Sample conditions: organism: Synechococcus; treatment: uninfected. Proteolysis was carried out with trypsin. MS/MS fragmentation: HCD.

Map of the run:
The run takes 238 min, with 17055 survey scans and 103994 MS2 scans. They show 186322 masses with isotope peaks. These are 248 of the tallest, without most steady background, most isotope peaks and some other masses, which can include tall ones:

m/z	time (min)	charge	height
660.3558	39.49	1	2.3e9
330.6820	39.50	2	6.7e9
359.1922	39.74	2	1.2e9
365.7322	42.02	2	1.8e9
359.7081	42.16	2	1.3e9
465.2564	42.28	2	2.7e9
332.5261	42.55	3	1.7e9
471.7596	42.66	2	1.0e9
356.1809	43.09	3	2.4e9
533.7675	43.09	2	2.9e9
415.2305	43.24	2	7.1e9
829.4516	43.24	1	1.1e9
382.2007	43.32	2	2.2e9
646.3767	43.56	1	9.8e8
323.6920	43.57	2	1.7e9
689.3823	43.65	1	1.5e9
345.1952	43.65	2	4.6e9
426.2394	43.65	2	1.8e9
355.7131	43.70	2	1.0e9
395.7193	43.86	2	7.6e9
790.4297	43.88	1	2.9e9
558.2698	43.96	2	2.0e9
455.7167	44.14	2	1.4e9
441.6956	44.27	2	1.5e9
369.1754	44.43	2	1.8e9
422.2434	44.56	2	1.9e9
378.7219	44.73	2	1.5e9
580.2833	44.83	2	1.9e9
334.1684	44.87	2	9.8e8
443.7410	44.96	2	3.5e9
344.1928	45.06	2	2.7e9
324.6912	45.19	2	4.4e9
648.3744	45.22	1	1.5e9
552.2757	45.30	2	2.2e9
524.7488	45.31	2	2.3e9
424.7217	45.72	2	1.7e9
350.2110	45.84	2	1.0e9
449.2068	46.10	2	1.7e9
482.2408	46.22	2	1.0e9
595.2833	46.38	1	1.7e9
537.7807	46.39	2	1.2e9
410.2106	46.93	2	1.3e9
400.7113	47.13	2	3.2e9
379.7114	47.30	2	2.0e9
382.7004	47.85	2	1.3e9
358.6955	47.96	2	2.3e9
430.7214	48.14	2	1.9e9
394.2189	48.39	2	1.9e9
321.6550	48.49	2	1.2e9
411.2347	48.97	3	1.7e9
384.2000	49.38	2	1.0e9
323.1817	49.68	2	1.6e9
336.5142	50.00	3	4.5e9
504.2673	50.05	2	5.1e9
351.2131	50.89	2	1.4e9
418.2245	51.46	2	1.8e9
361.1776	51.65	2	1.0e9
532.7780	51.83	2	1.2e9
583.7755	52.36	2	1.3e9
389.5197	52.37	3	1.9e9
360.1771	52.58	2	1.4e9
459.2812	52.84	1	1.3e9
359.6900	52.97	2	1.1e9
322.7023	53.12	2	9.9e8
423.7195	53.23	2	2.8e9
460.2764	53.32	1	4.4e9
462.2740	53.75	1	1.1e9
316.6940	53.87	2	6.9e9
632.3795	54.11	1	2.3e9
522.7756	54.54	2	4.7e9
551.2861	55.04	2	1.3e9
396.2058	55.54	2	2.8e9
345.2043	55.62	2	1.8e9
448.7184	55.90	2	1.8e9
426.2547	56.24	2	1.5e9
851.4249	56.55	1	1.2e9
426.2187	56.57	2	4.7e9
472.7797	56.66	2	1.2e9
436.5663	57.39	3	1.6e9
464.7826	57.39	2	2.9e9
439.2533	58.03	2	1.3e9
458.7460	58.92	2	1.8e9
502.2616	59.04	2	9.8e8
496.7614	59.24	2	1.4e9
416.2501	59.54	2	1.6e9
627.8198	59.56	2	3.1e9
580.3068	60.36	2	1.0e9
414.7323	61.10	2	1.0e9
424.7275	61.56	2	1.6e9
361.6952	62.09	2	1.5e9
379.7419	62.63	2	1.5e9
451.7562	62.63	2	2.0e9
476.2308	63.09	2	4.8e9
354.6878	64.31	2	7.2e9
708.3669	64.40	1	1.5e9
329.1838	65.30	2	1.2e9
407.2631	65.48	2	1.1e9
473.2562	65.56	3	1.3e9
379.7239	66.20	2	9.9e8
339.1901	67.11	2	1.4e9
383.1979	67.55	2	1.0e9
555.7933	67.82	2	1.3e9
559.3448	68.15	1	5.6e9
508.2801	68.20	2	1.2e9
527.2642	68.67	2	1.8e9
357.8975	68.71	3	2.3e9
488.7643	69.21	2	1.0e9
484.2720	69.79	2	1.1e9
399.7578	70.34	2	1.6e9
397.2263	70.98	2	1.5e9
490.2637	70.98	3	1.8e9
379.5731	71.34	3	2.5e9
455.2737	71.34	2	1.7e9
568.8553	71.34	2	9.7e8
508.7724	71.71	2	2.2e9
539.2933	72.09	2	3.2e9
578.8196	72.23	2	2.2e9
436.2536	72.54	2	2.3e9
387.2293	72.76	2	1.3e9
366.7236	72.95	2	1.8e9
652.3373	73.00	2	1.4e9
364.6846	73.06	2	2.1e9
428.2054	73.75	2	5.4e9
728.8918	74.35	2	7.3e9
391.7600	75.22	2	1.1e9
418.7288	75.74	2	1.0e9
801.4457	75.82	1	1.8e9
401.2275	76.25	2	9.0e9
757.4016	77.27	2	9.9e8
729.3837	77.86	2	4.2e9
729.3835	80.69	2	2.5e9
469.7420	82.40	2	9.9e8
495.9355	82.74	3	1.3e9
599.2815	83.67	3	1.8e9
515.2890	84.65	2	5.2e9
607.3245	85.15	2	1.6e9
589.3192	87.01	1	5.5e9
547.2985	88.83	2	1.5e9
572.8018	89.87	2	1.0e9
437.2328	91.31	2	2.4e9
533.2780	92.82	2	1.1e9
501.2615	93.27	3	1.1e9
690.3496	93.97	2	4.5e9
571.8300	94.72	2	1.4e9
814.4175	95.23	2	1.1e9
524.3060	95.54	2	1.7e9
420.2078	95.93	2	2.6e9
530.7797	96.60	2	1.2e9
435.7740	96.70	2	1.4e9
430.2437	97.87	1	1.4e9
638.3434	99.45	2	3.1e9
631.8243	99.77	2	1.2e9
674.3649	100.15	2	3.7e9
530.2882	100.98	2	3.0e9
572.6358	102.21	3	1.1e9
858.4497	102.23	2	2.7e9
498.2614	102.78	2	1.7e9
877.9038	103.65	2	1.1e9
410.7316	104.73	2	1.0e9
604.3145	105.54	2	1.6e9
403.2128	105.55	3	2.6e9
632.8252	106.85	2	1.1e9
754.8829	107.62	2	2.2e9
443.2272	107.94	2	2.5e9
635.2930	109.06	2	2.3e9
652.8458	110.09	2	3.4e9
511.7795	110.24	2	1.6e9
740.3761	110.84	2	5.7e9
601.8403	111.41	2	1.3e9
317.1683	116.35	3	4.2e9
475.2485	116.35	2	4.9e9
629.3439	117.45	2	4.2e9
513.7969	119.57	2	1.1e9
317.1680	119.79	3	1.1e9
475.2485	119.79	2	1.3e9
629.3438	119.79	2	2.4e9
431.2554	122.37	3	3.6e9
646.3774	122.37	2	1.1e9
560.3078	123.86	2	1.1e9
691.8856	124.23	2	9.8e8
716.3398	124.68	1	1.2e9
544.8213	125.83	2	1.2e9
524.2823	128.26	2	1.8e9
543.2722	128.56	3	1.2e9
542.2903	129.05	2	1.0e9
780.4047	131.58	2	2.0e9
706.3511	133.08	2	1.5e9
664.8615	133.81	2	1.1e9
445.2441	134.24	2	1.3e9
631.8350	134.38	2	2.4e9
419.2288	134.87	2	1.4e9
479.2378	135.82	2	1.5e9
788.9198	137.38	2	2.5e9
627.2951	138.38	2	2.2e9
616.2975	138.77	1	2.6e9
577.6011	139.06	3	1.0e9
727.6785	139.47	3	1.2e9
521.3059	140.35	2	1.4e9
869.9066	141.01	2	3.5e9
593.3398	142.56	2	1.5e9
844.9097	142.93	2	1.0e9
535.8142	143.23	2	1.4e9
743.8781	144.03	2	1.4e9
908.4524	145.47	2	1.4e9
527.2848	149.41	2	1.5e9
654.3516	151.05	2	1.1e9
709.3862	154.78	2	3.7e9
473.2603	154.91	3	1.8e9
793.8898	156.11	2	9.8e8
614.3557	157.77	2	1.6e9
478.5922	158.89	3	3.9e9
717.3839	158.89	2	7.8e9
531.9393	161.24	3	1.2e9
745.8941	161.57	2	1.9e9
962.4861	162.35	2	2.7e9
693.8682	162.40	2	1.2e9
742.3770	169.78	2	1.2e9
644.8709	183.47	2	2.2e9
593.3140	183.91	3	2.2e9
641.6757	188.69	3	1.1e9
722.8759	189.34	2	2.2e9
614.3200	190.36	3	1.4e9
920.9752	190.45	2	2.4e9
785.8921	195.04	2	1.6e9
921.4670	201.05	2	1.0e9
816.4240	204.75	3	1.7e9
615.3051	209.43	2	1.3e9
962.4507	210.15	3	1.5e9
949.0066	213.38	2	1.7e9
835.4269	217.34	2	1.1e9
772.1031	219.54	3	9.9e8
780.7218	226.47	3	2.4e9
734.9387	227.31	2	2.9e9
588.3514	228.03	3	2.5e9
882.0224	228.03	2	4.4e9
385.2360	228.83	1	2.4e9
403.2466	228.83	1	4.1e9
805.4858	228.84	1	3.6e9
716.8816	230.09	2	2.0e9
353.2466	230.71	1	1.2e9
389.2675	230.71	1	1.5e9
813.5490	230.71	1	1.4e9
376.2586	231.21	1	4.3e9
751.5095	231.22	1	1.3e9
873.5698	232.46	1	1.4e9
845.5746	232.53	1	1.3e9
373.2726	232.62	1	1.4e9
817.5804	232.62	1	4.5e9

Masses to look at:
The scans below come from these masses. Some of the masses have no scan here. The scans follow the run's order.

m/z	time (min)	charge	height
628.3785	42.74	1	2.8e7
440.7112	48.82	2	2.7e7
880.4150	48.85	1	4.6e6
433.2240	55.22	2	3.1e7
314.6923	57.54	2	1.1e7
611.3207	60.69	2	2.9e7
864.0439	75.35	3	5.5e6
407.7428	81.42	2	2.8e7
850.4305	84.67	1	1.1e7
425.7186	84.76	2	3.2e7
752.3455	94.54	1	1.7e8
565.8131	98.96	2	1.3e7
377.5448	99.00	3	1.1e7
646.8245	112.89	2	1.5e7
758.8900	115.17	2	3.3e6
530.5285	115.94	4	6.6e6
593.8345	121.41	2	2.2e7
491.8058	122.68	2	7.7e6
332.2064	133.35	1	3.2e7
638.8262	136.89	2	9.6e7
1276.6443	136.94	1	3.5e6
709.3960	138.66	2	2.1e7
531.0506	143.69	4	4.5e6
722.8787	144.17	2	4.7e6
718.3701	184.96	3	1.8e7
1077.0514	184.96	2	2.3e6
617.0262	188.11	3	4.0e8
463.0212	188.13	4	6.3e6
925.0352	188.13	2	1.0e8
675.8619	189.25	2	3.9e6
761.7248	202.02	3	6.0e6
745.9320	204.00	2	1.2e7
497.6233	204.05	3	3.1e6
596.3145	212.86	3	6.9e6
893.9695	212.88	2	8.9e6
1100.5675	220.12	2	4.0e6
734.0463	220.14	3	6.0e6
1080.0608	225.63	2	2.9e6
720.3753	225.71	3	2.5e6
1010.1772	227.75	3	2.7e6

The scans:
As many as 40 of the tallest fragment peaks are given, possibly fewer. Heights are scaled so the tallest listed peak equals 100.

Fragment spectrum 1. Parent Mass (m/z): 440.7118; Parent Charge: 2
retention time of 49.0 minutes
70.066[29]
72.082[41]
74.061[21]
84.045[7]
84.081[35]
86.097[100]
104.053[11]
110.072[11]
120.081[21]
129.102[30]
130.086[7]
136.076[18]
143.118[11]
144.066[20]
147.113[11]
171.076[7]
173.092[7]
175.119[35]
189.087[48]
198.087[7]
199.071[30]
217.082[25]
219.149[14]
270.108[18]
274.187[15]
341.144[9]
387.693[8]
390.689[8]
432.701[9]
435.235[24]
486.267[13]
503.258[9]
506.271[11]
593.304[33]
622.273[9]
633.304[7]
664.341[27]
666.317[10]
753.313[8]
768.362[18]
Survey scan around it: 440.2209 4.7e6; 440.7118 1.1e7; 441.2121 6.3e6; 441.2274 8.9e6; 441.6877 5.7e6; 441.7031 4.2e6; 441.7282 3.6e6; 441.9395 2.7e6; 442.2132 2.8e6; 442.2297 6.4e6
Leading candidate: DTASAPYR
Match probability: 0.99
Interpreted peaks: 189.087 -> a2 | 175.119 -> y1 | 593.304 -> y5 | 199.071 -> b2-H2O | 70.066 -> immonium P | 664.341 -> y6 | 217.082 -> b2 | 435.235 -> y3 | 74.061 -> immonium T | 270.108 -> b3-H2O | 136.076 -> immonium Y | 506.271 -> y4

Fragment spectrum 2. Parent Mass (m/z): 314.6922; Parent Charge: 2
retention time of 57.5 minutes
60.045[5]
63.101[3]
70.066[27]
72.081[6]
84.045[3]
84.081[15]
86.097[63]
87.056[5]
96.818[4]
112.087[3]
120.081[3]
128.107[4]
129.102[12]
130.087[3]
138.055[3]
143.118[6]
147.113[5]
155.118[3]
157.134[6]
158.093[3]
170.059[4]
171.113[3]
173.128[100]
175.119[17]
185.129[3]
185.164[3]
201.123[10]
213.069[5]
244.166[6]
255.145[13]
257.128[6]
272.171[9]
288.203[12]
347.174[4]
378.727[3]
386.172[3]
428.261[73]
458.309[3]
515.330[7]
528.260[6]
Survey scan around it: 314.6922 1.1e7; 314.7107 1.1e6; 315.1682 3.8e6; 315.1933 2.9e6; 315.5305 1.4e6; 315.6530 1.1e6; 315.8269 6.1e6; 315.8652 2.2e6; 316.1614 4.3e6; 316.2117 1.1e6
Leading candidate: unknown

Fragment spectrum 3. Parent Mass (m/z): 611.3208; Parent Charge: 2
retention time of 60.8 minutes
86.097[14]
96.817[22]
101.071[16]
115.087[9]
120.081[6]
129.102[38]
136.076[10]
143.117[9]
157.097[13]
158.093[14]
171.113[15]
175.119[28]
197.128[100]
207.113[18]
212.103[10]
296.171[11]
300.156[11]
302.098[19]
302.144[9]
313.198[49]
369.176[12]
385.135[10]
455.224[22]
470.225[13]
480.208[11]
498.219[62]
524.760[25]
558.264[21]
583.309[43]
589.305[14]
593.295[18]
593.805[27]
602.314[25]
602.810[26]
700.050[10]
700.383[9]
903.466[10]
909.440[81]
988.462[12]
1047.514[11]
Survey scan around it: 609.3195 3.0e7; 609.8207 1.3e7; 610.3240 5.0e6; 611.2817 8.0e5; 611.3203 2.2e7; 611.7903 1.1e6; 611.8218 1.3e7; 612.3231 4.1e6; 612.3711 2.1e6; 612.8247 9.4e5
Leading candidate: no peptide assigned

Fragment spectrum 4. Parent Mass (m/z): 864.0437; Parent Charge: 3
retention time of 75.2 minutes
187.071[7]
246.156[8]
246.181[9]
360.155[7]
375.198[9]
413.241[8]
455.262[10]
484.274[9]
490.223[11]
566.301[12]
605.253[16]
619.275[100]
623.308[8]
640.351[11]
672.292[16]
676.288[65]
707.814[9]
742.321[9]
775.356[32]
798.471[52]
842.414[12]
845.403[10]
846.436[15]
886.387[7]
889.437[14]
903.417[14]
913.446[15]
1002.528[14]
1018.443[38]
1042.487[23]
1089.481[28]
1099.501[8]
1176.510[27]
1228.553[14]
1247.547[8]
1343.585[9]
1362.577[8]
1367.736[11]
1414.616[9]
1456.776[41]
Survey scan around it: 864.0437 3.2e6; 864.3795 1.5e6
Leading candidate: LRQNQSDAEGEDASADQVADDEAR
Match probability: 0.99
Interpreted peaks: 676.288 -> y6 | 1018.443 -> y9 | 775.356 -> y7 | 1089.481 -> y10 | 1176.510 -> y11 | 1042.487 -> b9 | 605.253 -> y5 | 672.292 -> b12 2+ | 913.446 -> b8 | 1228.553 -> b11 | 903.417 -> y8 | 842.414 -> b7 | 490.223 -> y4 | 640.351 -> b5 | 1414.616 -> b13 | 375.198 -> y3 | 1343.585 -> b12 | 707.814 -> b13 2+ | 742.321 -> b14-H2O 2+ | 246.156 -> y2 | 1362.577 -> y13 | 1099.501 -> b10 | 1247.547 -> y12 | 187.071 -> int(DA) | 886.387 -> y8-NH3

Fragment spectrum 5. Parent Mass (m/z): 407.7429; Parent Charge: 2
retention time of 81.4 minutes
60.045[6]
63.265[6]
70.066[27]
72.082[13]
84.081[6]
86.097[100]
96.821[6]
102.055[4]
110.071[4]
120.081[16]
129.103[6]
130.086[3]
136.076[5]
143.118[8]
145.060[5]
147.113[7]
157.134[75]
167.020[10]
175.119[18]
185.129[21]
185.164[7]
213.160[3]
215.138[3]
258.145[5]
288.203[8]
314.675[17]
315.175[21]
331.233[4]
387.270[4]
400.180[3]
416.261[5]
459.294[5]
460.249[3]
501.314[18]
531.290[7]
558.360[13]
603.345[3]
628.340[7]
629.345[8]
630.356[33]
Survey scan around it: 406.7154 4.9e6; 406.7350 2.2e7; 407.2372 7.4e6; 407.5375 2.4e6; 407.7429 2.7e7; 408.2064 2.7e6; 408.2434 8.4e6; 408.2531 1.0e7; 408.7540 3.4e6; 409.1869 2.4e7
Leading candidate: ALENVIR
Match probability: 0.80
Not ruled out: something unlisted (confidence 0.20)
Interpreted peaks: 86.097 -> immonium L/I | 157.134 -> a2 | 630.356 -> y5 | 185.129 -> b2 | 501.314 -> y4 | 175.119 -> y1 | 72.082 -> immonium V | 288.203 -> y2 | 185.164 -> int(VI-CO) | 102.055 -> immonium E | 387.270 -> y3 | 213.160 -> int(VI)

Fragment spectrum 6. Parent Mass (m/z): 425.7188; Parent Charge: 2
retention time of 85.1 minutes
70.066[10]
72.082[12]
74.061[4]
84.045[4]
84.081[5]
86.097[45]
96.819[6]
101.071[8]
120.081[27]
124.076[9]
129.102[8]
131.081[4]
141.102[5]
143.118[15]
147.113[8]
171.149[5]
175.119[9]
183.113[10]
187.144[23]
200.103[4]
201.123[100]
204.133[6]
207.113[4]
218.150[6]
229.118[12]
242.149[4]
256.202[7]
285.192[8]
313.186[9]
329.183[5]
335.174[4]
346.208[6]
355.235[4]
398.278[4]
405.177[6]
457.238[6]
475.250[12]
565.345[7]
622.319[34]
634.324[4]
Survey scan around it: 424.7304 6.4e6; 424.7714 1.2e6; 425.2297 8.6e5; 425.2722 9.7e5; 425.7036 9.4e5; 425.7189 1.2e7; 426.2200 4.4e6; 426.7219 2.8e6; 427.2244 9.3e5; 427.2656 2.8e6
Leading candidate: DLFEQAK
Match probability: 0.98
Interpreted peaks: 201.123 -> a2 | 86.097 -> immonium L/I | 622.319 -> y5 | 120.081 -> immonium F | 475.250 -> y4 | 229.118 -> b2 | 101.071 -> immonium Q | 129.102 -> y1-H2O | 147.113 -> y1 | 218.150 -> y2 | 457.238 -> y4-H2O | 346.208 -> y3 | 405.177 -> int(FEQ) | 84.081 -> immonium K-NH3 | 329.183 -> y3-NH3 | 200.103 -> int(QA) | 84.045 -> immonium E-H2O

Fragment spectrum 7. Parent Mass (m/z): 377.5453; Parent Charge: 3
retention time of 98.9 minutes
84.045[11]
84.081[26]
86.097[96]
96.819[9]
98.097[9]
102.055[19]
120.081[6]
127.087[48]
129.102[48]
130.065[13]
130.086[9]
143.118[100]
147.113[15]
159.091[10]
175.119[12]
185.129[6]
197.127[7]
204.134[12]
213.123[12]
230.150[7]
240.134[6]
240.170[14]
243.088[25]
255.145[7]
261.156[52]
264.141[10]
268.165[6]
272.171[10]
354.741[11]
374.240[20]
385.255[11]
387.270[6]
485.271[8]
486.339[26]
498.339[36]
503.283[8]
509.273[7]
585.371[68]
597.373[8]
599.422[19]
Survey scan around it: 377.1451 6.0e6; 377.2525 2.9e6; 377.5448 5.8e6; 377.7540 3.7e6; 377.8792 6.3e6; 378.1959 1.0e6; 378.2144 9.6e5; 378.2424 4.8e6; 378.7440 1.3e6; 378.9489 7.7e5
Leading candidate: LKAWEEIGGK
Match probability: 0.99
Interpreted peaks: 86.097 -> immonium L/I | 261.156 -> y3 | 129.102 -> y1-H2O | 84.081 -> immonium K-NH3 | 374.240 -> y4 | 102.055 -> immonium E | 147.113 -> y1 | 204.134 -> y2 | 84.045 -> immonium E-H2O | 159.091 -> immonium W | 130.086 -> y1-NH3 | 503.283 -> y5 | 485.271 -> y5-H2O | 509.273 -> y9 2+

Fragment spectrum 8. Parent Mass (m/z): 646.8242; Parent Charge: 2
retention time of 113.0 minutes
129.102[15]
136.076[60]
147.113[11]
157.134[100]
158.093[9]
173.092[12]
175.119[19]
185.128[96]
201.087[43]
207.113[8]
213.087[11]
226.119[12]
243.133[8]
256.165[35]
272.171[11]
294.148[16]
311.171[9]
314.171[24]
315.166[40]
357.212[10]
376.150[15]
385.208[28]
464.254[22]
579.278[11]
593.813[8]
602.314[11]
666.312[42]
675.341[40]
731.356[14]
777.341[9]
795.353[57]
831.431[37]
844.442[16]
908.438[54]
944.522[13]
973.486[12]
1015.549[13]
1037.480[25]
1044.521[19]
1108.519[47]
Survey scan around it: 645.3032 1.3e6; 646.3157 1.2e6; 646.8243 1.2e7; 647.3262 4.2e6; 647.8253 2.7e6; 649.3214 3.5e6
Leading candidate: ALAELESDGLM[Oxidation]K
Match probability: 0.99
Interpreted peaks: 157.134 -> a2 | 185.128 -> b2 | 795.353 -> y7 | 908.438 -> y8 | 1108.519 -> y10 | 201.087 -> int(AE) | 666.312 -> y6 | 256.165 -> b3 | 385.208 -> b4 | 1037.480 -> y9 | 314.171 -> int(LAE) | 464.254 -> y4 | 1044.521 -> y10-CH4SO | 844.442 -> y8-CH4SO | 294.148 -> y2 | 129.102 -> y1-H2O | 731.356 -> y7-CH4SO | 173.092 -> int(AE-CO) | 973.486 -> y9-CH4SO | 602.314 -> y6-CH4SO | 147.113 -> y1 | 579.278 -> y5 | 357.212 -> a4 | 777.341 -> y7-H2O | 243.133 -> int(EL)

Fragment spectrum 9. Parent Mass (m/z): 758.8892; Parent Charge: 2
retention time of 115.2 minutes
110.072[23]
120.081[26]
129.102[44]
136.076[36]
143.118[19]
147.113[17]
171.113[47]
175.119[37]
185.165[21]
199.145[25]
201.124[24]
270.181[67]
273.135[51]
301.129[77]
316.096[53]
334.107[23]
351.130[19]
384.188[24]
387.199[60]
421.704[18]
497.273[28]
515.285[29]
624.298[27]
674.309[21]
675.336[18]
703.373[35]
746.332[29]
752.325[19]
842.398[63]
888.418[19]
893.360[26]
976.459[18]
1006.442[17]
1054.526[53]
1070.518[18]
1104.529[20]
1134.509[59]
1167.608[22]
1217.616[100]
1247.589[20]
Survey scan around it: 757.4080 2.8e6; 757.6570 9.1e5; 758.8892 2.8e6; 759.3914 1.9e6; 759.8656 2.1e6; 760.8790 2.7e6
Leading candidate: VAVIGAIM[Oxidation]GSDNPEK
Match probability: 0.99
Interpreted peaks: 270.181 -> b3 | 1134.509 -> y11 | 171.113 -> b2 | 129.102 -> y1-H2O | 746.332 -> y7 | 624.298 -> y12 2+ | 893.360 -> y8 | 1247.589 -> y12 | 143.118 -> a2 | 1006.442 -> y9 | 147.113 -> y1

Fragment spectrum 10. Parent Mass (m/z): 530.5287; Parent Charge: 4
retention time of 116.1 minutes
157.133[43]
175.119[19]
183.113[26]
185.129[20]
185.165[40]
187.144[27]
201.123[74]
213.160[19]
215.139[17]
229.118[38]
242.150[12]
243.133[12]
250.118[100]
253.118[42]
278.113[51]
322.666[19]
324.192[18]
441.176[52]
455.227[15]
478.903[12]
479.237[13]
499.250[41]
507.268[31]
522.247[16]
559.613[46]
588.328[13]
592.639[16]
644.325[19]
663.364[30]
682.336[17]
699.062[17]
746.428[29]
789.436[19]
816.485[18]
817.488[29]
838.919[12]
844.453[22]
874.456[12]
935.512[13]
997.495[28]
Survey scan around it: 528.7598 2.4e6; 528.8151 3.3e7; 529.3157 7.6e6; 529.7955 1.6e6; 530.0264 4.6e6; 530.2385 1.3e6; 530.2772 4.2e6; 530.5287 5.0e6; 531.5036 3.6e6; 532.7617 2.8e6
Leading candidate: EVLVLEAHTQPGGAAHGFQR via the M+2 peak
Match probability: 0.99
Interpreted peaks: 201.123 -> a2 | 559.613 -> y16 3+ | 499.250 -> y10 2+ | 229.118 -> b2 | 507.268 -> y4 | 663.364 -> y19 3+ | 997.495 -> y10 | 644.325 -> y5 | 175.119 -> y1 | 322.666 -> y5 2+ | 324.192 -> b3-H2O | 682.336 -> y13 2+ | 592.639 -> y17 3+ | 455.227 -> y13 3+ | 479.237 -> y14 3+ M+1 | 478.903 -> y14 3+ | 838.919 -> y16 2+

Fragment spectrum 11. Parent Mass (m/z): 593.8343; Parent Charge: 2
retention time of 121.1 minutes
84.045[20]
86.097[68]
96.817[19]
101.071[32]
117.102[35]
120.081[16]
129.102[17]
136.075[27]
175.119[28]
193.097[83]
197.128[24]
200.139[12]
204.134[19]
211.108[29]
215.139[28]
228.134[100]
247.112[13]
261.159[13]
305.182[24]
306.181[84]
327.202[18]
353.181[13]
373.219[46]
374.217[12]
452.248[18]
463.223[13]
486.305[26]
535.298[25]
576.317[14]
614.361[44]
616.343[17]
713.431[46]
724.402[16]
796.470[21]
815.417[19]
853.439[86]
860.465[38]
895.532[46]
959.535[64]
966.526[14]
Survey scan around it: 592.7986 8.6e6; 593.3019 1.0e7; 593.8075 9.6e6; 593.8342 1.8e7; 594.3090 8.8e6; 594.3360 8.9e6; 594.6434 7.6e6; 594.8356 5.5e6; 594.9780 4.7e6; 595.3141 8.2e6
Leading candidate: VQVM[Oxidation]VQLPTR
Match probability: 0.99
Interpreted peaks: 228.134 -> b2 | 86.097 -> immonium L/I | 959.535 -> y8 | 373.219 -> y3 | 895.532 -> y8-CH4SO | 713.431 -> y6 | 614.361 -> y5 | 860.465 -> y7 | 101.071 -> immonium Q | 211.108 -> b2-NH3 | 175.119 -> y1 | 486.305 -> y4 | 535.298 -> y9-H2O 2+ | 796.470 -> y7-CH4SO | 84.045 -> immonium Q-NH3 | 327.202 -> b3 | 247.112 -> int(VM[Oxidation]) | 200.139 -> a2

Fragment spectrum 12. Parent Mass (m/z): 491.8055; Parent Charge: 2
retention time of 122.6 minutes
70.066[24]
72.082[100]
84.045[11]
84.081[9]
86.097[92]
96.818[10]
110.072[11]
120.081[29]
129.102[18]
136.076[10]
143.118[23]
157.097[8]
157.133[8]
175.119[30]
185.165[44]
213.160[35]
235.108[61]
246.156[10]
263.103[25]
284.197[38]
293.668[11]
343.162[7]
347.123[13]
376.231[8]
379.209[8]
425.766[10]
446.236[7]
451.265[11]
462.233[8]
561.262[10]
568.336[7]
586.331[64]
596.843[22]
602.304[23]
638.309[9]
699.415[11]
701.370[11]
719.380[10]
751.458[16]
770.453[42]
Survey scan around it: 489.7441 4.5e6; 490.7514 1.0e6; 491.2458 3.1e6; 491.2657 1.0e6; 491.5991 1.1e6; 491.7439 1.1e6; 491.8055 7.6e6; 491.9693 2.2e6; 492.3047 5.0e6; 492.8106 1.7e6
Leading candidate: VLALPQVSR
Match probability: 0.70
Not ruled out: something unlisted (confidence 0.30)
Interpreted peaks: 72.082 -> immonium V | 86.097 -> immonium L/I | 586.331 -> y5 | 185.165 -> a2 | 770.453 -> y7 | 284.197 -> b3 | 213.160 -> b2 | 175.119 -> y1 | 70.066 -> immonium P | 293.668 -> y5 2+ | 699.415 -> y6 | 84.045 -> immonium Q-NH3

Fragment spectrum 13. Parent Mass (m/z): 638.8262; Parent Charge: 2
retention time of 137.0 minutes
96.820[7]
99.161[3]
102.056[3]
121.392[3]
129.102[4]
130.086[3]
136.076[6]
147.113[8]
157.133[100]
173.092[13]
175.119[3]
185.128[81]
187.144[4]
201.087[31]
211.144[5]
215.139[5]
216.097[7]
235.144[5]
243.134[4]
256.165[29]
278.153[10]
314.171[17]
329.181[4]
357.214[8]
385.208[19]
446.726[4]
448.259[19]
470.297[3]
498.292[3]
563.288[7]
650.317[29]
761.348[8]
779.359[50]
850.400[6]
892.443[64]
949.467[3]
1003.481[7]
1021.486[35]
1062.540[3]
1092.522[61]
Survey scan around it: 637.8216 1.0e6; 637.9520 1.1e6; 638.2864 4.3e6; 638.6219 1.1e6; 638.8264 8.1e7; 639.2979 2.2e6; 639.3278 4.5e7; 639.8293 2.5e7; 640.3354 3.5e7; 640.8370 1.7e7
Relative to scan 8, this peptide measures about 16.00 Da lighter. Recurring here: scan 8's b2, b3, b4 and y1. Shifted by that mass: scan 8's y2 to 278.153, y4 to 448.259, y5 to 563.288, y6 to 650.317, y7 to 779.359.
Leading candidate: ALAELESDGLMK
Match probability: 0.99
Interpreted peaks: 157.133 -> a2 | 185.128 -> b2 | 892.443 -> y8 | 1092.522 -> y10 | 779.359 -> y7 | 1021.486 -> y9 | 201.087 -> int(AE) | 256.165 -> b3 | 650.317 -> y6 | 448.259 -> y4 | 385.208 -> b4 | 314.171 -> int(LAE) | 173.092 -> int(AE-CO) | 278.153 -> y2 | 761.348 -> y7-H2O | 147.113 -> y1 | 357.214 -> a4 | 563.288 -> y5 | 1003.481 -> y9-H2O | 215.139 -> int(EL-CO) | 243.134 -> int(EL) | 129.102 -> y1-H2O | 446.726 -> y8 2+ | 498.292 -> b5 | 102.056 -> immonium E | 470.297 -> a5 | 130.086 -> y1-NH3

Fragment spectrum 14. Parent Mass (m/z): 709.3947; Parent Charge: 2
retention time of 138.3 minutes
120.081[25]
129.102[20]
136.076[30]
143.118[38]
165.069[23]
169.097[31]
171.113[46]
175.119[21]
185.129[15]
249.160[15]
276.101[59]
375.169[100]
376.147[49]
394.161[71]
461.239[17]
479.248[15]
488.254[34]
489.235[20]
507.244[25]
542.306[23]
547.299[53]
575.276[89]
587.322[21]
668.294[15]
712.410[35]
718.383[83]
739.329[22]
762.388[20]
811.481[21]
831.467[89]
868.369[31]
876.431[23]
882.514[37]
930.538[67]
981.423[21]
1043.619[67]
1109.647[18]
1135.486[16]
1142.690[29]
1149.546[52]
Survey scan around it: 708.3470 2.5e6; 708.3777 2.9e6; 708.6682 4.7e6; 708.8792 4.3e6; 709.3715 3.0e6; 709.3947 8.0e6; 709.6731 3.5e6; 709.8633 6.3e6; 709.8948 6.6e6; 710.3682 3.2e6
Leading candidate: M[Oxidation]QVLVLGGTGTLGR
Match probability: 0.90
Interpreted peaks: 375.169 -> b3 | 831.467 -> y9 | 718.383 -> y8 | 930.538 -> y10 | 1043.619 -> y11 | 276.101 -> b2 | 488.254 -> b4 | 1142.690 -> y12 | 175.119 -> y1 | 587.322 -> b5

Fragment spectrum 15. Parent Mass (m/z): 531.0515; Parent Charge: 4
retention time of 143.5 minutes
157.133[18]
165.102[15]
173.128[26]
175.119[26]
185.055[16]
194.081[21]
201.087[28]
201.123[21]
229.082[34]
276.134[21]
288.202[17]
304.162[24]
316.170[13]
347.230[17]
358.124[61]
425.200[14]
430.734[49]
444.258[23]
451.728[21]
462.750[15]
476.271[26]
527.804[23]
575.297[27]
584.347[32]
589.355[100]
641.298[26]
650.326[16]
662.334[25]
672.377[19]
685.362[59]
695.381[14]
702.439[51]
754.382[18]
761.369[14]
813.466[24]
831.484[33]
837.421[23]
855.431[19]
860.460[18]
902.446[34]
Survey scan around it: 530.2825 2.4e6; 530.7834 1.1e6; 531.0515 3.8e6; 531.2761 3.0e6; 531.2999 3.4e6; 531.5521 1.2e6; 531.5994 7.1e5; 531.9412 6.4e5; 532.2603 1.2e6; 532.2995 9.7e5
Leading candidate: NSRPADLTVLIQKPDAGGLR
Match probability: 0.99
Interpreted peaks: 685.362 -> y7 | 584.347 -> y11 2+ | 641.298 -> b6 | 175.119 -> y1 | 527.804 -> y10 2+ | 837.421 -> b8-H2O | 855.431 -> b8 | 754.382 -> b7 | 288.202 -> y2 | 185.055 -> b2-NH3 | 462.750 -> y9-NH3 2+

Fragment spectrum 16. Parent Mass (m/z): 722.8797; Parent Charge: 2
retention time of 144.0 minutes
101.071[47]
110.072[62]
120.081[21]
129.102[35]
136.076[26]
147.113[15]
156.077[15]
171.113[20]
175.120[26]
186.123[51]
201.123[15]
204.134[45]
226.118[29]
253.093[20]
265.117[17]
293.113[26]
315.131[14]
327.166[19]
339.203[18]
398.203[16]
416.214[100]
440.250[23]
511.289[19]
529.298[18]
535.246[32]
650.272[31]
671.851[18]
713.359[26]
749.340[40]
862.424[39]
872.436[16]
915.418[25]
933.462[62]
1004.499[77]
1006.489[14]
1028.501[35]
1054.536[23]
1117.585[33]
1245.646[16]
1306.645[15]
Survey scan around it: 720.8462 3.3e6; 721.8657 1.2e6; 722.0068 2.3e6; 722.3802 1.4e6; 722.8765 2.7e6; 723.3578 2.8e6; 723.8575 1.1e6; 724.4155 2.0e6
Leading candidate: TPQLAALVDGESSR via the M+1 peak
Match probability: 0.99
Interpreted peaks: 1004.499 -> y10 | 933.462 -> y9 | 101.071 -> immonium Q | 749.340 -> y7 | 862.424 -> y8 | 1117.585 -> y11 | 535.246 -> y5 | 650.272 -> y6 | 226.118 -> int(PQ) | 175.120 -> y1 | 440.250 -> b4 | 171.113 -> a2 | 511.289 -> b5 | 327.166 -> b3 | 339.203 -> int(PQL) | 671.851 -> y13 2+ | 1245.646 -> y12

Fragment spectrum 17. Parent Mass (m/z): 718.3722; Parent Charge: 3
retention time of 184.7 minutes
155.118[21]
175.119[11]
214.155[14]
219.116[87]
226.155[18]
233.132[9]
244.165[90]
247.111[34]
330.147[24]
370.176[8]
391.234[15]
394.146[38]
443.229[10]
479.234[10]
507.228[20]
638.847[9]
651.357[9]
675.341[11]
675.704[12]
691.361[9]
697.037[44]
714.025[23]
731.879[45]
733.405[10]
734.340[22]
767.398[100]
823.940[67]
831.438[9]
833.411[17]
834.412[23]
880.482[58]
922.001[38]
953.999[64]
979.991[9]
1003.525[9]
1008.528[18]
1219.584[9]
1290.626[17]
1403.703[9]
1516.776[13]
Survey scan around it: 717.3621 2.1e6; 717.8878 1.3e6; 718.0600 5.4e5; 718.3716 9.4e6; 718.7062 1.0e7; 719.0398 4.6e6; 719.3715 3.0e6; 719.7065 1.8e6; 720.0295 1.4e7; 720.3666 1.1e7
Leading candidate: M[Oxidation]VM[Oxidation]LLAGEESIRDTIAFPK
Match probability: 0.99
Interpreted peaks: 767.398 -> y14 2+ | 244.165 -> y2 | 219.116 -> a2 | 823.940 -> y15 2+ | 953.999 -> y17 2+ | 880.482 -> y16 2+ | 731.879 -> y13 2+ | 697.037 -> prec-CH4SO 3+ | 394.146 -> b3 | 922.001 -> y17-CH4SO 2+ | 247.111 -> b2 | 330.147 -> b3-CH4SO | 507.228 -> b4 | 226.155 -> y2-H2O | 391.234 -> y3 | 443.229 -> b4-CH4SO | 479.234 -> a4 | 1003.525 -> y18 2+ | 638.847 -> y11 2+

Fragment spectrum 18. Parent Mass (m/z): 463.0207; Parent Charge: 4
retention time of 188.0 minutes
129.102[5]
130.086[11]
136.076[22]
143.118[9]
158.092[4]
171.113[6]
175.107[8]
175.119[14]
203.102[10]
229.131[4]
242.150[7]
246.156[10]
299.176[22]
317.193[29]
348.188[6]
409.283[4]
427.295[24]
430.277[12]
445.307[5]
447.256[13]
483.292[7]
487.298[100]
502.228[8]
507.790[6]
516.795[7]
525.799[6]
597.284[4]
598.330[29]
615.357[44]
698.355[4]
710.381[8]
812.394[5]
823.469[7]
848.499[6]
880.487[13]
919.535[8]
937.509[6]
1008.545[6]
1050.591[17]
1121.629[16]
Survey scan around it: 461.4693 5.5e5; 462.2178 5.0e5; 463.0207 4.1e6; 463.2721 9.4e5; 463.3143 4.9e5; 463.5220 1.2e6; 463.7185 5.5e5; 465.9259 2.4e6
Leading candidate: TTSLGHIIGIGAIQGLAAR
Match probability: 0.99
Interpreted peaks: 487.298 -> y5 | 615.357 -> y6 | 317.193 -> y3 | 598.330 -> y6-NH3 | 1050.591 -> b11 | 1121.629 -> b12 | 175.119 -> y1 | 880.487 -> b9 | 430.277 -> y4 | 246.156 -> y2 | 203.102 -> b2 | 143.118 -> int(LG-CO) | 175.107 -> a2 | 710.381 -> b7 | 516.795 -> b11-H2O 2+ | 242.150 -> int(IQ) | 823.469 -> b8 | 171.113 -> int(LG) | 525.799 -> b11 2+ | 229.131 -> y2-NH3 | 158.092 -> y1-NH3

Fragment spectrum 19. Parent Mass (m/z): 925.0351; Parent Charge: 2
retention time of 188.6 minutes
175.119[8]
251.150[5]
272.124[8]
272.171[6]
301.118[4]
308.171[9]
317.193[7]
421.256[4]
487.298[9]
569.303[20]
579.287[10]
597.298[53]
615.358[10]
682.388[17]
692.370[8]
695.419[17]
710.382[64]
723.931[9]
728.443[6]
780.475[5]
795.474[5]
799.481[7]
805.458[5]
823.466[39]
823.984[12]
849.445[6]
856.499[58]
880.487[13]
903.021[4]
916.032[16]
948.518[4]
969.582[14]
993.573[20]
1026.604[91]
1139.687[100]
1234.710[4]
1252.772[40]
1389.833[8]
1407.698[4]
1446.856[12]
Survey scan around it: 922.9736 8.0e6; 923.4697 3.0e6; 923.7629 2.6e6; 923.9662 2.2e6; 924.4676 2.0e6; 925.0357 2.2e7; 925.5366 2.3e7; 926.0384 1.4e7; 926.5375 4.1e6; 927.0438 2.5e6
The same neutral mass as scan 18, at another charge. The peaks in common include that scan's b7, b8, b9, y1, y3, y5 and y6.
Leading candidate: TTSLGHIIGIGAIQGLAAR
Match probability: 0.99
Interpreted peaks: 1139.687 -> y12 | 1026.604 -> y11 | 710.382 -> b7 | 856.499 -> y9 | 597.298 -> b6 | 1252.772 -> y13 | 823.466 -> b8 | 993.573 -> b10 | 569.303 -> a6 | 695.419 -> y14 2+ | 682.388 -> a7 | 916.032 -> prec-H2O 2+ | 969.582 -> y10 | 880.487 -> b9 | 1446.856 -> y15 | 823.984 -> y17 2+ | 579.287 -> b6-H2O | 615.358 -> y6 | 487.298 -> y5 | 723.931 -> y15 2+ | 308.171 -> int(LGH) | 692.370 -> b7-H2O | 1389.833 -> y14 | 175.119 -> y1 | 272.124 -> b3-H2O | 799.481 -> y8 | 317.193 -> y3 | 728.443 -> y7 | 780.475 -> y16 2+ | 805.458 -> b8-H2O | 795.474 -> a8 | 251.150 -> int(HI) | 1234.710 -> b13 | 421.256 -> int(LGHI)

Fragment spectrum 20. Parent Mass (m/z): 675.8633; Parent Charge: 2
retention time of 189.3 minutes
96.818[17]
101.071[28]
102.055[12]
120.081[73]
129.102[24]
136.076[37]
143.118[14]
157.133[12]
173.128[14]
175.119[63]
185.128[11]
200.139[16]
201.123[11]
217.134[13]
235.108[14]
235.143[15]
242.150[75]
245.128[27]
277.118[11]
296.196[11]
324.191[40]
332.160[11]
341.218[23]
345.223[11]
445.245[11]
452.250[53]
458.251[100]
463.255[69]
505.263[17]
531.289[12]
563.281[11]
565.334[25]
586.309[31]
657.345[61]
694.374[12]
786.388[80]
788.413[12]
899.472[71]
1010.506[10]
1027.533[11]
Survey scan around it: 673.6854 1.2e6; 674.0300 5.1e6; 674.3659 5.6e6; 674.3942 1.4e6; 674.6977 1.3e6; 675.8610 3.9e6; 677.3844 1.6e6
Leading candidate: [Gln->pyro-Glu]-QVLQLEAQPWR
Match probability: 0.99
Interpreted peaks: 458.251 -> y3 | 786.388 -> y6 | 242.150 -> int(LQ) | 899.472 -> y7 | 175.119 -> y1 | 657.345 -> y5 | 452.250 -> b4 | 324.191 -> b3 | 586.309 -> y4 | 101.071 -> immonium Q | 565.334 -> b5 | 341.218 -> int(VLQ) | 505.263 -> y8-H2O 2+ | 102.055 -> immonium E | 694.374 -> b6 | 1027.533 -> y8 | 296.196 -> a3 | 1010.506 -> y8-NH3

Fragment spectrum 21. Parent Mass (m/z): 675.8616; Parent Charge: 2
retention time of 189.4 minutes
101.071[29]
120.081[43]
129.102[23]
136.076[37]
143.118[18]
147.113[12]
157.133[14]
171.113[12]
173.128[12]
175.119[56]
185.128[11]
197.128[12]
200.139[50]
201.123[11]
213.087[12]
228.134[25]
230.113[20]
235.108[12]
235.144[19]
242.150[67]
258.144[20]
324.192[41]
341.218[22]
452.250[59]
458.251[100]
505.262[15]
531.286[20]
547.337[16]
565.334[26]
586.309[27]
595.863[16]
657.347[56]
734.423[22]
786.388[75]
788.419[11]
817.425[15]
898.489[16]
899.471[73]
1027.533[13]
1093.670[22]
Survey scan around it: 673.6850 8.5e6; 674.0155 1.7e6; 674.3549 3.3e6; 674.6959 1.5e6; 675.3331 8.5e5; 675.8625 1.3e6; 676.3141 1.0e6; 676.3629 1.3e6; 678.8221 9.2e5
Same precursor as scan 20 and at about the same time. The peaks in common include that scan's b5, y1, y3, y4, y5, y6, y7 and y8.
Leading candidate: [Gln->pyro-Glu]-QVLQLEAQPWR
Match probability: 0.99
Interpreted peaks: 458.251 -> y3 | 786.388 -> y6 | 899.471 -> y7 | 242.150 -> int(LQ) | 452.250 -> b4 | 175.119 -> y1 | 657.347 -> y5 | 324.192 -> b3 | 101.071 -> immonium Q | 586.309 -> y4 | 565.334 -> b5 | 341.218 -> int(VLQ) | 505.262 -> y8-H2O 2+ | 1027.533 -> y8

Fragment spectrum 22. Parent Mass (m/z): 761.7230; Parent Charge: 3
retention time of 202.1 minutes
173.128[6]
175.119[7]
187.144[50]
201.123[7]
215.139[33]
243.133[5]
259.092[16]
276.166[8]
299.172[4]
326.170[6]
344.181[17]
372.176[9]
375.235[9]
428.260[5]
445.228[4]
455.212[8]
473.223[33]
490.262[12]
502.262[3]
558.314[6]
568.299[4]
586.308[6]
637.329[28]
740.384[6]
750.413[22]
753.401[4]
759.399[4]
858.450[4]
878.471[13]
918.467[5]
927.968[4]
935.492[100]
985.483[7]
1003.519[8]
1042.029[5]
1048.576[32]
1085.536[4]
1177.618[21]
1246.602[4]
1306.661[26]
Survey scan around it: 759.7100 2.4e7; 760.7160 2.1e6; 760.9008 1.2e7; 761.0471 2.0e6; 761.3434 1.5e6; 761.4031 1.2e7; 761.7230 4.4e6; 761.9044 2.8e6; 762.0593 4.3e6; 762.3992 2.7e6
Leading candidate: LSLDGTVTHIDQPFDDLAGLR
Match probability: 0.90
Interpreted peaks: 1003.519 -> y9 | 175.119 -> y1 | 985.483 -> y18 2+ | 201.123 -> b2 | 173.128 -> a2 | 1042.029 -> y19 2+ | 927.968 -> y17 2+ | 1085.536 -> y20 2+ | 759.399 -> y7 | 1246.602 -> y11 | 445.228 -> y8-NH3 2+ | 502.262 -> y9 2+
Probably mixed in: TLEEIGQIFDVTR/2 at m/z 760.90, with 215.139 -> b2 | 276.166 -> y2 | 344.181 -> b3 | 375.235 -> y3 | 473.223 -> b4 | 490.262 -> y4 | 586.308 -> b5 | 637.329 -> y5 | 750.413 -> y6 | 878.471 -> y7 | 935.492 -> y8 | 1048.576 -> y9 | 1177.618 -> y10 | 1306.661 -> y11

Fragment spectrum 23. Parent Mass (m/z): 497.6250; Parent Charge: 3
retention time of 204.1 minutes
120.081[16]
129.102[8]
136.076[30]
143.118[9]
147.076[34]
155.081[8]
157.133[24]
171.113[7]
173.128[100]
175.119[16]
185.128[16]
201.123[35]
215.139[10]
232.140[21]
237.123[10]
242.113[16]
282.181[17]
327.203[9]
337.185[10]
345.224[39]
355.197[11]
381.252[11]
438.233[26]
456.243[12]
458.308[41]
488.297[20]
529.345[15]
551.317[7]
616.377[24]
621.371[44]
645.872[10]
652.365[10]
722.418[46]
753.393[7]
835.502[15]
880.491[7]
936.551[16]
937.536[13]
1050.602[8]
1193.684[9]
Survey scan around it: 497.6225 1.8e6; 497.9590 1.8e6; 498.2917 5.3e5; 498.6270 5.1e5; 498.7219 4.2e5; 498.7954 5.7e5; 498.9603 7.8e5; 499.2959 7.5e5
Leading candidate: TVPGSLTITYILGR
Match probability: 0.99
Interpreted peaks: 173.128 -> a2 | 722.418 -> y6 | 621.371 -> y5 | 458.308 -> y4 | 345.224 -> y3 | 201.123 -> b2 | 136.076 -> immonium Y | 232.140 -> y2 | 242.113 -> int(PGS) | 175.119 -> y1 | 936.551 -> y8 | 835.502 -> y7 | 456.243 -> int(PGSLT) | 355.197 -> b4 | 215.139 -> int(LT) | 337.185 -> b4-H2O | 645.872 -> y12 2+ | 143.118 -> int(LG-CO) | 1193.684 -> y11 | 327.203 -> a4 | 155.081 -> int(PG) | 171.113 -> int(LG)

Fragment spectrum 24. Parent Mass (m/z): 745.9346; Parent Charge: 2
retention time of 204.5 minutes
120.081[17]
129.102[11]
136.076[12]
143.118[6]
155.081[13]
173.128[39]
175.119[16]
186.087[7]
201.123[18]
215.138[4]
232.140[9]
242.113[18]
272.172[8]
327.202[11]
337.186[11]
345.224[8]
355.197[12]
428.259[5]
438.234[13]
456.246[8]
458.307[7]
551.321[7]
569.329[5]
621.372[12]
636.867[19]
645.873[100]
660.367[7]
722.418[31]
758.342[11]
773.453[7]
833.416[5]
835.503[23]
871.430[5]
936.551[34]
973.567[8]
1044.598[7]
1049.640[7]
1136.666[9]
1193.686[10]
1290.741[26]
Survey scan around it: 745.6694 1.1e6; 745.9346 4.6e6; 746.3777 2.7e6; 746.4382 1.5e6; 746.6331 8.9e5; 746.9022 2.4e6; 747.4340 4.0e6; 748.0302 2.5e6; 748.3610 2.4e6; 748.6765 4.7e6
The same neutral mass as scan 23, at another charge and at about the same time. The peaks in common include scan 23's y3, y4, y5, y6, y7, y8, y11 and y12 2+.
Leading candidate: TVPGSLTITYILGR
Match probability: 0.99
Interpreted peaks: 645.873 -> y12 2+ | 173.128 -> a2 | 936.551 -> y8 | 722.418 -> y6 | 1290.741 -> y12 | 835.503 -> y7 | 636.867 -> y12-H2O 2+ | 242.113 -> int(PGS) | 201.123 -> b2 | 175.119 -> y1 | 155.081 -> int(PG) | 136.076 -> immonium Y | 355.197 -> b4 | 621.372 -> y5 | 337.186 -> b4-H2O | 327.202 -> a4 | 1193.686 -> y11 | 232.140 -> y2 | 1136.666 -> y10 | 456.246 -> int(PGSLT) | 345.224 -> y3 | 1049.640 -> y9 | 458.307 -> y4 | 569.329 -> int(PGSLTI) | 215.138 -> int(LT)

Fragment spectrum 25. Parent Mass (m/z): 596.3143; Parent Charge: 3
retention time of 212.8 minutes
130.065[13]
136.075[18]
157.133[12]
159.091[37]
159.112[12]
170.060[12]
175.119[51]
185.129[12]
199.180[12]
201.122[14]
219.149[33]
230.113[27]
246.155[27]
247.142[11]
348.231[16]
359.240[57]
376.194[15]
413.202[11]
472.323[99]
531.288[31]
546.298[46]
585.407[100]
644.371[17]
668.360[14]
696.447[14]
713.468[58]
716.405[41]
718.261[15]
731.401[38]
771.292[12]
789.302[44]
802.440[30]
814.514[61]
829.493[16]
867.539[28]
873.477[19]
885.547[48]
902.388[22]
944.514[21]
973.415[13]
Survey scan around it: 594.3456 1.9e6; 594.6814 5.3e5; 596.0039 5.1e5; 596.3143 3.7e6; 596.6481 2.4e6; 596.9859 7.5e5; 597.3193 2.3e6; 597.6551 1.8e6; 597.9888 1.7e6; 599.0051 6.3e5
Leading candidate: WGEETDALATQLLLAR
Match probability: 0.99
Interpreted peaks: 585.407 -> y5 | 472.323 -> y4 | 814.514 -> y7 | 713.468 -> y6 | 359.240 -> y3 | 175.119 -> y1 | 885.547 -> y8 | 789.302 -> b7 | 159.091 -> immonium W | 867.539 -> y8-H2O | 230.113 -> int(TQ) | 246.155 -> y2 | 902.388 -> b8 | 718.261 -> b6 | 973.415 -> b9 | 157.133 -> int(AL-CO) | 185.129 -> int(AL) | 771.292 -> b7-H2O

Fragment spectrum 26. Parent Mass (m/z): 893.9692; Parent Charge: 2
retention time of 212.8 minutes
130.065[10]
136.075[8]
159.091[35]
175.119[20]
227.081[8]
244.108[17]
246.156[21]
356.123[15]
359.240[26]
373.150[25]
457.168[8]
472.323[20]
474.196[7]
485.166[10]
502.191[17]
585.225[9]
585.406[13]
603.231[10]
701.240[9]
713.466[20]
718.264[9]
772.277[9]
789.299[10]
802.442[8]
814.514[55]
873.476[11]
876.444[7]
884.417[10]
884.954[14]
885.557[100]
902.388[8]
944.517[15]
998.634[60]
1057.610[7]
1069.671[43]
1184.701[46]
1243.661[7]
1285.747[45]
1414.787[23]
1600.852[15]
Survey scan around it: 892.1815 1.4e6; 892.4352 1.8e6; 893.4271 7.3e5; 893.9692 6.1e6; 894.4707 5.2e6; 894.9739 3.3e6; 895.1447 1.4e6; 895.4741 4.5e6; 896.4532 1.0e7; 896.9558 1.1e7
Same neutral mass as scan 25, in a different charge state and at about the same time. The peaks in common include scan 25's y1, y2, y3, y4, y5, y6, y7 and y8.
Leading candidate: WGEETDALATQLLLAR
Match probability: 0.99
Interpreted peaks: 885.557 -> y8 | 998.634 -> y9 | 814.514 -> y7 | 1184.701 -> y11 | 1285.747 -> y12 | 1069.671 -> y10 | 159.091 -> immonium W | 359.240 -> y3 | 373.150 -> b3 | 1414.787 -> y13 | 246.156 -> y2 | 175.119 -> y1 | 472.323 -> y4 | 713.466 -> y6 | 244.108 -> b2 | 502.191 -> b4 | 1600.852 -> y15 | 585.406 -> y5 | 789.299 -> b7 | 585.225 -> b5-H2O | 718.264 -> b6 | 902.388 -> b8 | 474.196 -> a4

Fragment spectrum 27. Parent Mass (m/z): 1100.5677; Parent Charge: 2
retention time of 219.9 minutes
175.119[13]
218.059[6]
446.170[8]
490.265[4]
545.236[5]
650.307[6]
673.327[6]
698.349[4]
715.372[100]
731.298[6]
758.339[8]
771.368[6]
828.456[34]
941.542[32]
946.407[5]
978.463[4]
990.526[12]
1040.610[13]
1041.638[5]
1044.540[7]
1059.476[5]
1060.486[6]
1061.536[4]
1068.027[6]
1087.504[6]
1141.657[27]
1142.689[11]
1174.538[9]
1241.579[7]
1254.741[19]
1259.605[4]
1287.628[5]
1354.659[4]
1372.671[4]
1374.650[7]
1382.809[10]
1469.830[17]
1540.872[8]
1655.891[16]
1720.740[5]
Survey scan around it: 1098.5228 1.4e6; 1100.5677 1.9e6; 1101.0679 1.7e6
Leading candidate: GC[Carbamidomethyl]LDVDASQLTVLLPQSLDR
Match probability: 0.99
Interpreted peaks: 715.372 -> y6 | 828.456 -> y7 | 941.542 -> y8 | 1141.657 -> y10 | 1254.741 -> y11 | 1469.830 -> y13 | 1655.891 -> y15 | 175.119 -> y1 | 1040.610 -> y9 | 1382.809 -> y12 | 1540.872 -> y14 | 446.170 -> b4 | 1241.579 -> b12-H2O | 218.059 -> b2 | 731.298 -> b7 | 1060.486 -> b10 M+1 | 1059.476 -> b10 | 545.236 -> b5 | 490.265 -> y4 | 698.349 -> y6-NH3 | 1354.659 -> b13-H2O | 1259.605 -> b12 | 1372.671 -> b13

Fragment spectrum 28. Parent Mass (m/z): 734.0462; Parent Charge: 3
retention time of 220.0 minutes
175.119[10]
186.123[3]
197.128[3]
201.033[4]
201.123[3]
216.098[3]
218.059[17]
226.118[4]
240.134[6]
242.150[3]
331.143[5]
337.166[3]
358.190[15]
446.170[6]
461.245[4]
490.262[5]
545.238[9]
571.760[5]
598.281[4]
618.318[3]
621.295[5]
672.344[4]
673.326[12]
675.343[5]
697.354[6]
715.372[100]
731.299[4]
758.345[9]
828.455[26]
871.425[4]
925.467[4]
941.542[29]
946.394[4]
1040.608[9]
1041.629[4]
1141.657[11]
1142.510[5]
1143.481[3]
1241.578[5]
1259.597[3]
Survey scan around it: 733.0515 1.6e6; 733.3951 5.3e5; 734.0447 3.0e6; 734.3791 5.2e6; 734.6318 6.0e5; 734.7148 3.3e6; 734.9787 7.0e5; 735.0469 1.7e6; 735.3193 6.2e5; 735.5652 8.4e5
The same neutral mass as scan 27, at another charge and at about the same time. The peaks in common include scan 27's b12, y1, y4, y6, y7, y8, y9 and y10.
Leading candidate: GC[Carbamidomethyl]LDVDASQLTVLLPQSLDR
Match probability: 0.99
Interpreted peaks: 715.372 -> y6 | 941.542 -> y8 | 828.455 -> y7 | 218.059 -> b2 | 358.190 -> y6 2+ | 1141.657 -> y10 | 175.119 -> y1 | 1040.608 -> y9 | 545.238 -> b5 | 446.170 -> b4 | 1241.578 -> b12-H2O | 1142.510 -> b11-H2O | 490.262 -> y4 | 331.143 -> b3 | 946.394 -> b9 | 226.118 -> int(PQ) | 731.299 -> b7 | 618.318 -> y5 | 216.098 -> int(SQ) | 201.123 -> int(TV) | 1259.597 -> b12 | 242.150 -> int(QL)

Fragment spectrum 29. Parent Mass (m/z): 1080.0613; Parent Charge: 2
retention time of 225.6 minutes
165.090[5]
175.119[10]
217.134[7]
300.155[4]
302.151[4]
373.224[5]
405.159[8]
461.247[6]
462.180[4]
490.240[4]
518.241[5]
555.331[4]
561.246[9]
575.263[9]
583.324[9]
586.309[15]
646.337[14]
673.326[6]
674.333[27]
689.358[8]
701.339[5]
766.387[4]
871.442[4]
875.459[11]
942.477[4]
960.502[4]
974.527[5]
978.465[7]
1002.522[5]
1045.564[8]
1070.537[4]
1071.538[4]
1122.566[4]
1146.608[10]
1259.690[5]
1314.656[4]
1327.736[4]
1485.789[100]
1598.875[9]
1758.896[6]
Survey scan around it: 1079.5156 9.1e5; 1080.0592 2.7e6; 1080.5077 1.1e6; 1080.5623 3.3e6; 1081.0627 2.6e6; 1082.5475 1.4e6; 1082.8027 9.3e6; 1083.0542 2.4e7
Leading candidate: VGPFC[Carbamidomethyl]IPELTAVSVGQTLDR
Match probability: 0.99
Interpreted peaks: 1485.789 -> y14 | 674.333 -> b6 | 646.337 -> a6 | 875.459 -> y8 | 1146.608 -> y11 | 175.119 -> y1 | 561.246 -> b5 | 1598.875 -> y15 | 405.159 -> int(PFC[Carbamidomethyl]) | 689.358 -> y6 | 1045.564 -> y10 | 1758.896 -> y16 | 518.241 -> int(PFC[Carbamidomethyl]I) | 1259.690 -> y12 | 974.527 -> y9 | 302.151 -> int(GPF) | 871.442 -> y16-NH3 2+ | 462.180 -> int(GPFC[Carbamidomethyl])

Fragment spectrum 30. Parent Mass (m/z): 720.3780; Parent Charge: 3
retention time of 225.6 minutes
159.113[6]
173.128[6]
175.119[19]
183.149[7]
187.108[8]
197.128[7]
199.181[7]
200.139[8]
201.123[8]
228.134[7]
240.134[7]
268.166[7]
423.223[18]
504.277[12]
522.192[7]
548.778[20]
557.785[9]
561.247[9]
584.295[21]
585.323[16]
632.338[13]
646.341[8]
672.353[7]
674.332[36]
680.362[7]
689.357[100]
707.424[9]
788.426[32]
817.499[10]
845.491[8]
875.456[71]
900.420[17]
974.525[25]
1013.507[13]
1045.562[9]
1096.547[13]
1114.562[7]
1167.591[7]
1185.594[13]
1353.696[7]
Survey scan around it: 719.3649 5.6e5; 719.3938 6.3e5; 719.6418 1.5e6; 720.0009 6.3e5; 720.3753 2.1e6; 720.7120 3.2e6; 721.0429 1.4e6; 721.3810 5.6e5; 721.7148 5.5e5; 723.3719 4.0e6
Same neutral mass as scan 29, in a different charge state and at about the same time. Recurring here: scan 29's b5, b6, y1, y6, y8, y9 and y10.
Leading candidate: VGPFC[Carbamidomethyl]IPELTAVSVGQTLDR
Match probability: 0.99
Interpreted peaks: 689.357 -> y6 | 875.456 -> y8 | 674.332 -> b6 | 788.426 -> y7 | 974.525 -> y9 | 175.119 -> y1 | 900.420 -> b8 | 1096.547 -> b10-H2O | 1185.594 -> b11 | 632.338 -> y5 | 1013.507 -> b9 | 504.277 -> y4 | 1045.562 -> y10 | 561.247 -> b5 | 187.108 -> int(VS) | 646.341 -> a6 | 1353.696 -> b13-H2O | 1167.591 -> b11-H2O | 1114.562 -> b10 | 159.113 -> int(VS-CO)

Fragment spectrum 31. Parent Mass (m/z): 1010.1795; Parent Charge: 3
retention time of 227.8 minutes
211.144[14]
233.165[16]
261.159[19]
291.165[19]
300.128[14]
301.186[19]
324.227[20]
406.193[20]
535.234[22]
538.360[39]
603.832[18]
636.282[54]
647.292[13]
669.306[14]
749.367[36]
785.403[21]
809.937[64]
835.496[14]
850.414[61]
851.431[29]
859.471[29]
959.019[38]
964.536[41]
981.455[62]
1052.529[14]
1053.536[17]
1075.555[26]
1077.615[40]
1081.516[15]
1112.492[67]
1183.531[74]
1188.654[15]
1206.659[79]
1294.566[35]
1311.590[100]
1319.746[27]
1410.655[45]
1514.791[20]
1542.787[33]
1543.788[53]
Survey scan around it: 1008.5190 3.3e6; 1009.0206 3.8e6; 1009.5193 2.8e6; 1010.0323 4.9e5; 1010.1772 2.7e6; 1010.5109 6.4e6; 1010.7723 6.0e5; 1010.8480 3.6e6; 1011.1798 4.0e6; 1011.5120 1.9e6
Leading candidate: IPLLTPAEEIELGNQVQAMMTLTEDGSK
Match probability: 0.98
Interpreted peaks: 1311.590 -> y12 | 1206.659 -> b11 | 1183.531 -> y11 | 1112.492 -> y10 | 981.455 -> y9 | 850.414 -> y8 | 636.282 -> y6 | 1410.655 -> y13 | 964.536 -> b9 | 1077.615 -> b10 | 538.360 -> b5 | 749.367 -> y7 | 1294.566 -> y12-NH3 | 1319.746 -> b12 | 535.234 -> y5 | 324.227 -> b3 | 406.193 -> y4 | 291.165 -> y3 | 1188.654 -> b11-H2O | 211.144 -> b2 | 669.306 -> int(PAEEIE) | 300.128 -> int(GNQ) | 835.496 -> b8 | 647.292 -> y12-H2O 2+

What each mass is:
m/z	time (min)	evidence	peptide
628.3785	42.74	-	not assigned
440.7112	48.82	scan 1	DTASAPYR
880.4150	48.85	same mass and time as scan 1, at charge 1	DTASAPYR
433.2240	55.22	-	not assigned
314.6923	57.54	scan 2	not assigned
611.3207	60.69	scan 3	not assigned
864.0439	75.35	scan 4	LRQNQSDAEGEDASADQVADDEAR
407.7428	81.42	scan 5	ALENVIR (uncertain)
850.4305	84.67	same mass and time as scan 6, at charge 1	DLFEQAK
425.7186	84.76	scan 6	DLFEQAK
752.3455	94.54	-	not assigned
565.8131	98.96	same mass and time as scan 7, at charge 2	LKAWEEIGGK
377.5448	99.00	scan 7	LKAWEEIGGK
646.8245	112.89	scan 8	ALAELESDGLM[Oxidation]K
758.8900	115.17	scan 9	VAVIGAIM[Oxidation]GSDNPEK
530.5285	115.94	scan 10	EVLVLEAHTQPGGAAHGFQR via the M+2 peak
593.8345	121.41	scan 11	VQVM[Oxidation]VQLPTR
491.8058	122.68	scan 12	VLALPQVSR (uncertain)
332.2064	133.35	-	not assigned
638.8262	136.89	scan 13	ALAELESDGLMK
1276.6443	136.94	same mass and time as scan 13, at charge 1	ALAELESDGLMK
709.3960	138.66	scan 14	M[Oxidation]QVLVLGGTGTLGR
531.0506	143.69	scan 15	NSRPADLTVLIQKPDAGGLR
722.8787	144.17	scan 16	TPQLAALVDGESSR via the M+1 peak
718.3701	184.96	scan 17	M[Oxidation]VM[Oxidation]LLAGEESIRDTIAFPK
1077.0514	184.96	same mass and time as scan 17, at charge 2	M[Oxidation]VM[Oxidation]LLAGEESIRDTIAFPK
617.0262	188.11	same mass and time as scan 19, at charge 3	TTSLGHIIGIGAIQGLAAR
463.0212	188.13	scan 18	TTSLGHIIGIGAIQGLAAR
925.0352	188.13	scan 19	TTSLGHIIGIGAIQGLAAR
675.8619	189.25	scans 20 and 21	[Gln->pyro-Glu]-QVLQLEAQPWR
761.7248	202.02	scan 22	LSLDGTVTHIDQPFDDLAGLR
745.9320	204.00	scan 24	TVPGSLTITYILGR
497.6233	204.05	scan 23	TVPGSLTITYILGR
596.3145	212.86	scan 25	WGEETDALATQLLLAR
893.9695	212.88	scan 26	WGEETDALATQLLLAR
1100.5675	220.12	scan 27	GC[Carbamidomethyl]LDVDASQLTVLLPQSLDR
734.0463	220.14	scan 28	GC[Carbamidomethyl]LDVDASQLTVLLPQSLDR
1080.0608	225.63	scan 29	VGPFC[Carbamidomethyl]IPELTAVSVGQTLDR
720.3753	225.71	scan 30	VGPFC[Carbamidomethyl]IPELTAVSVGQTLDR
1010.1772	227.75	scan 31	IPLLTPAEEIELGNQVQAMMTLTEDGSK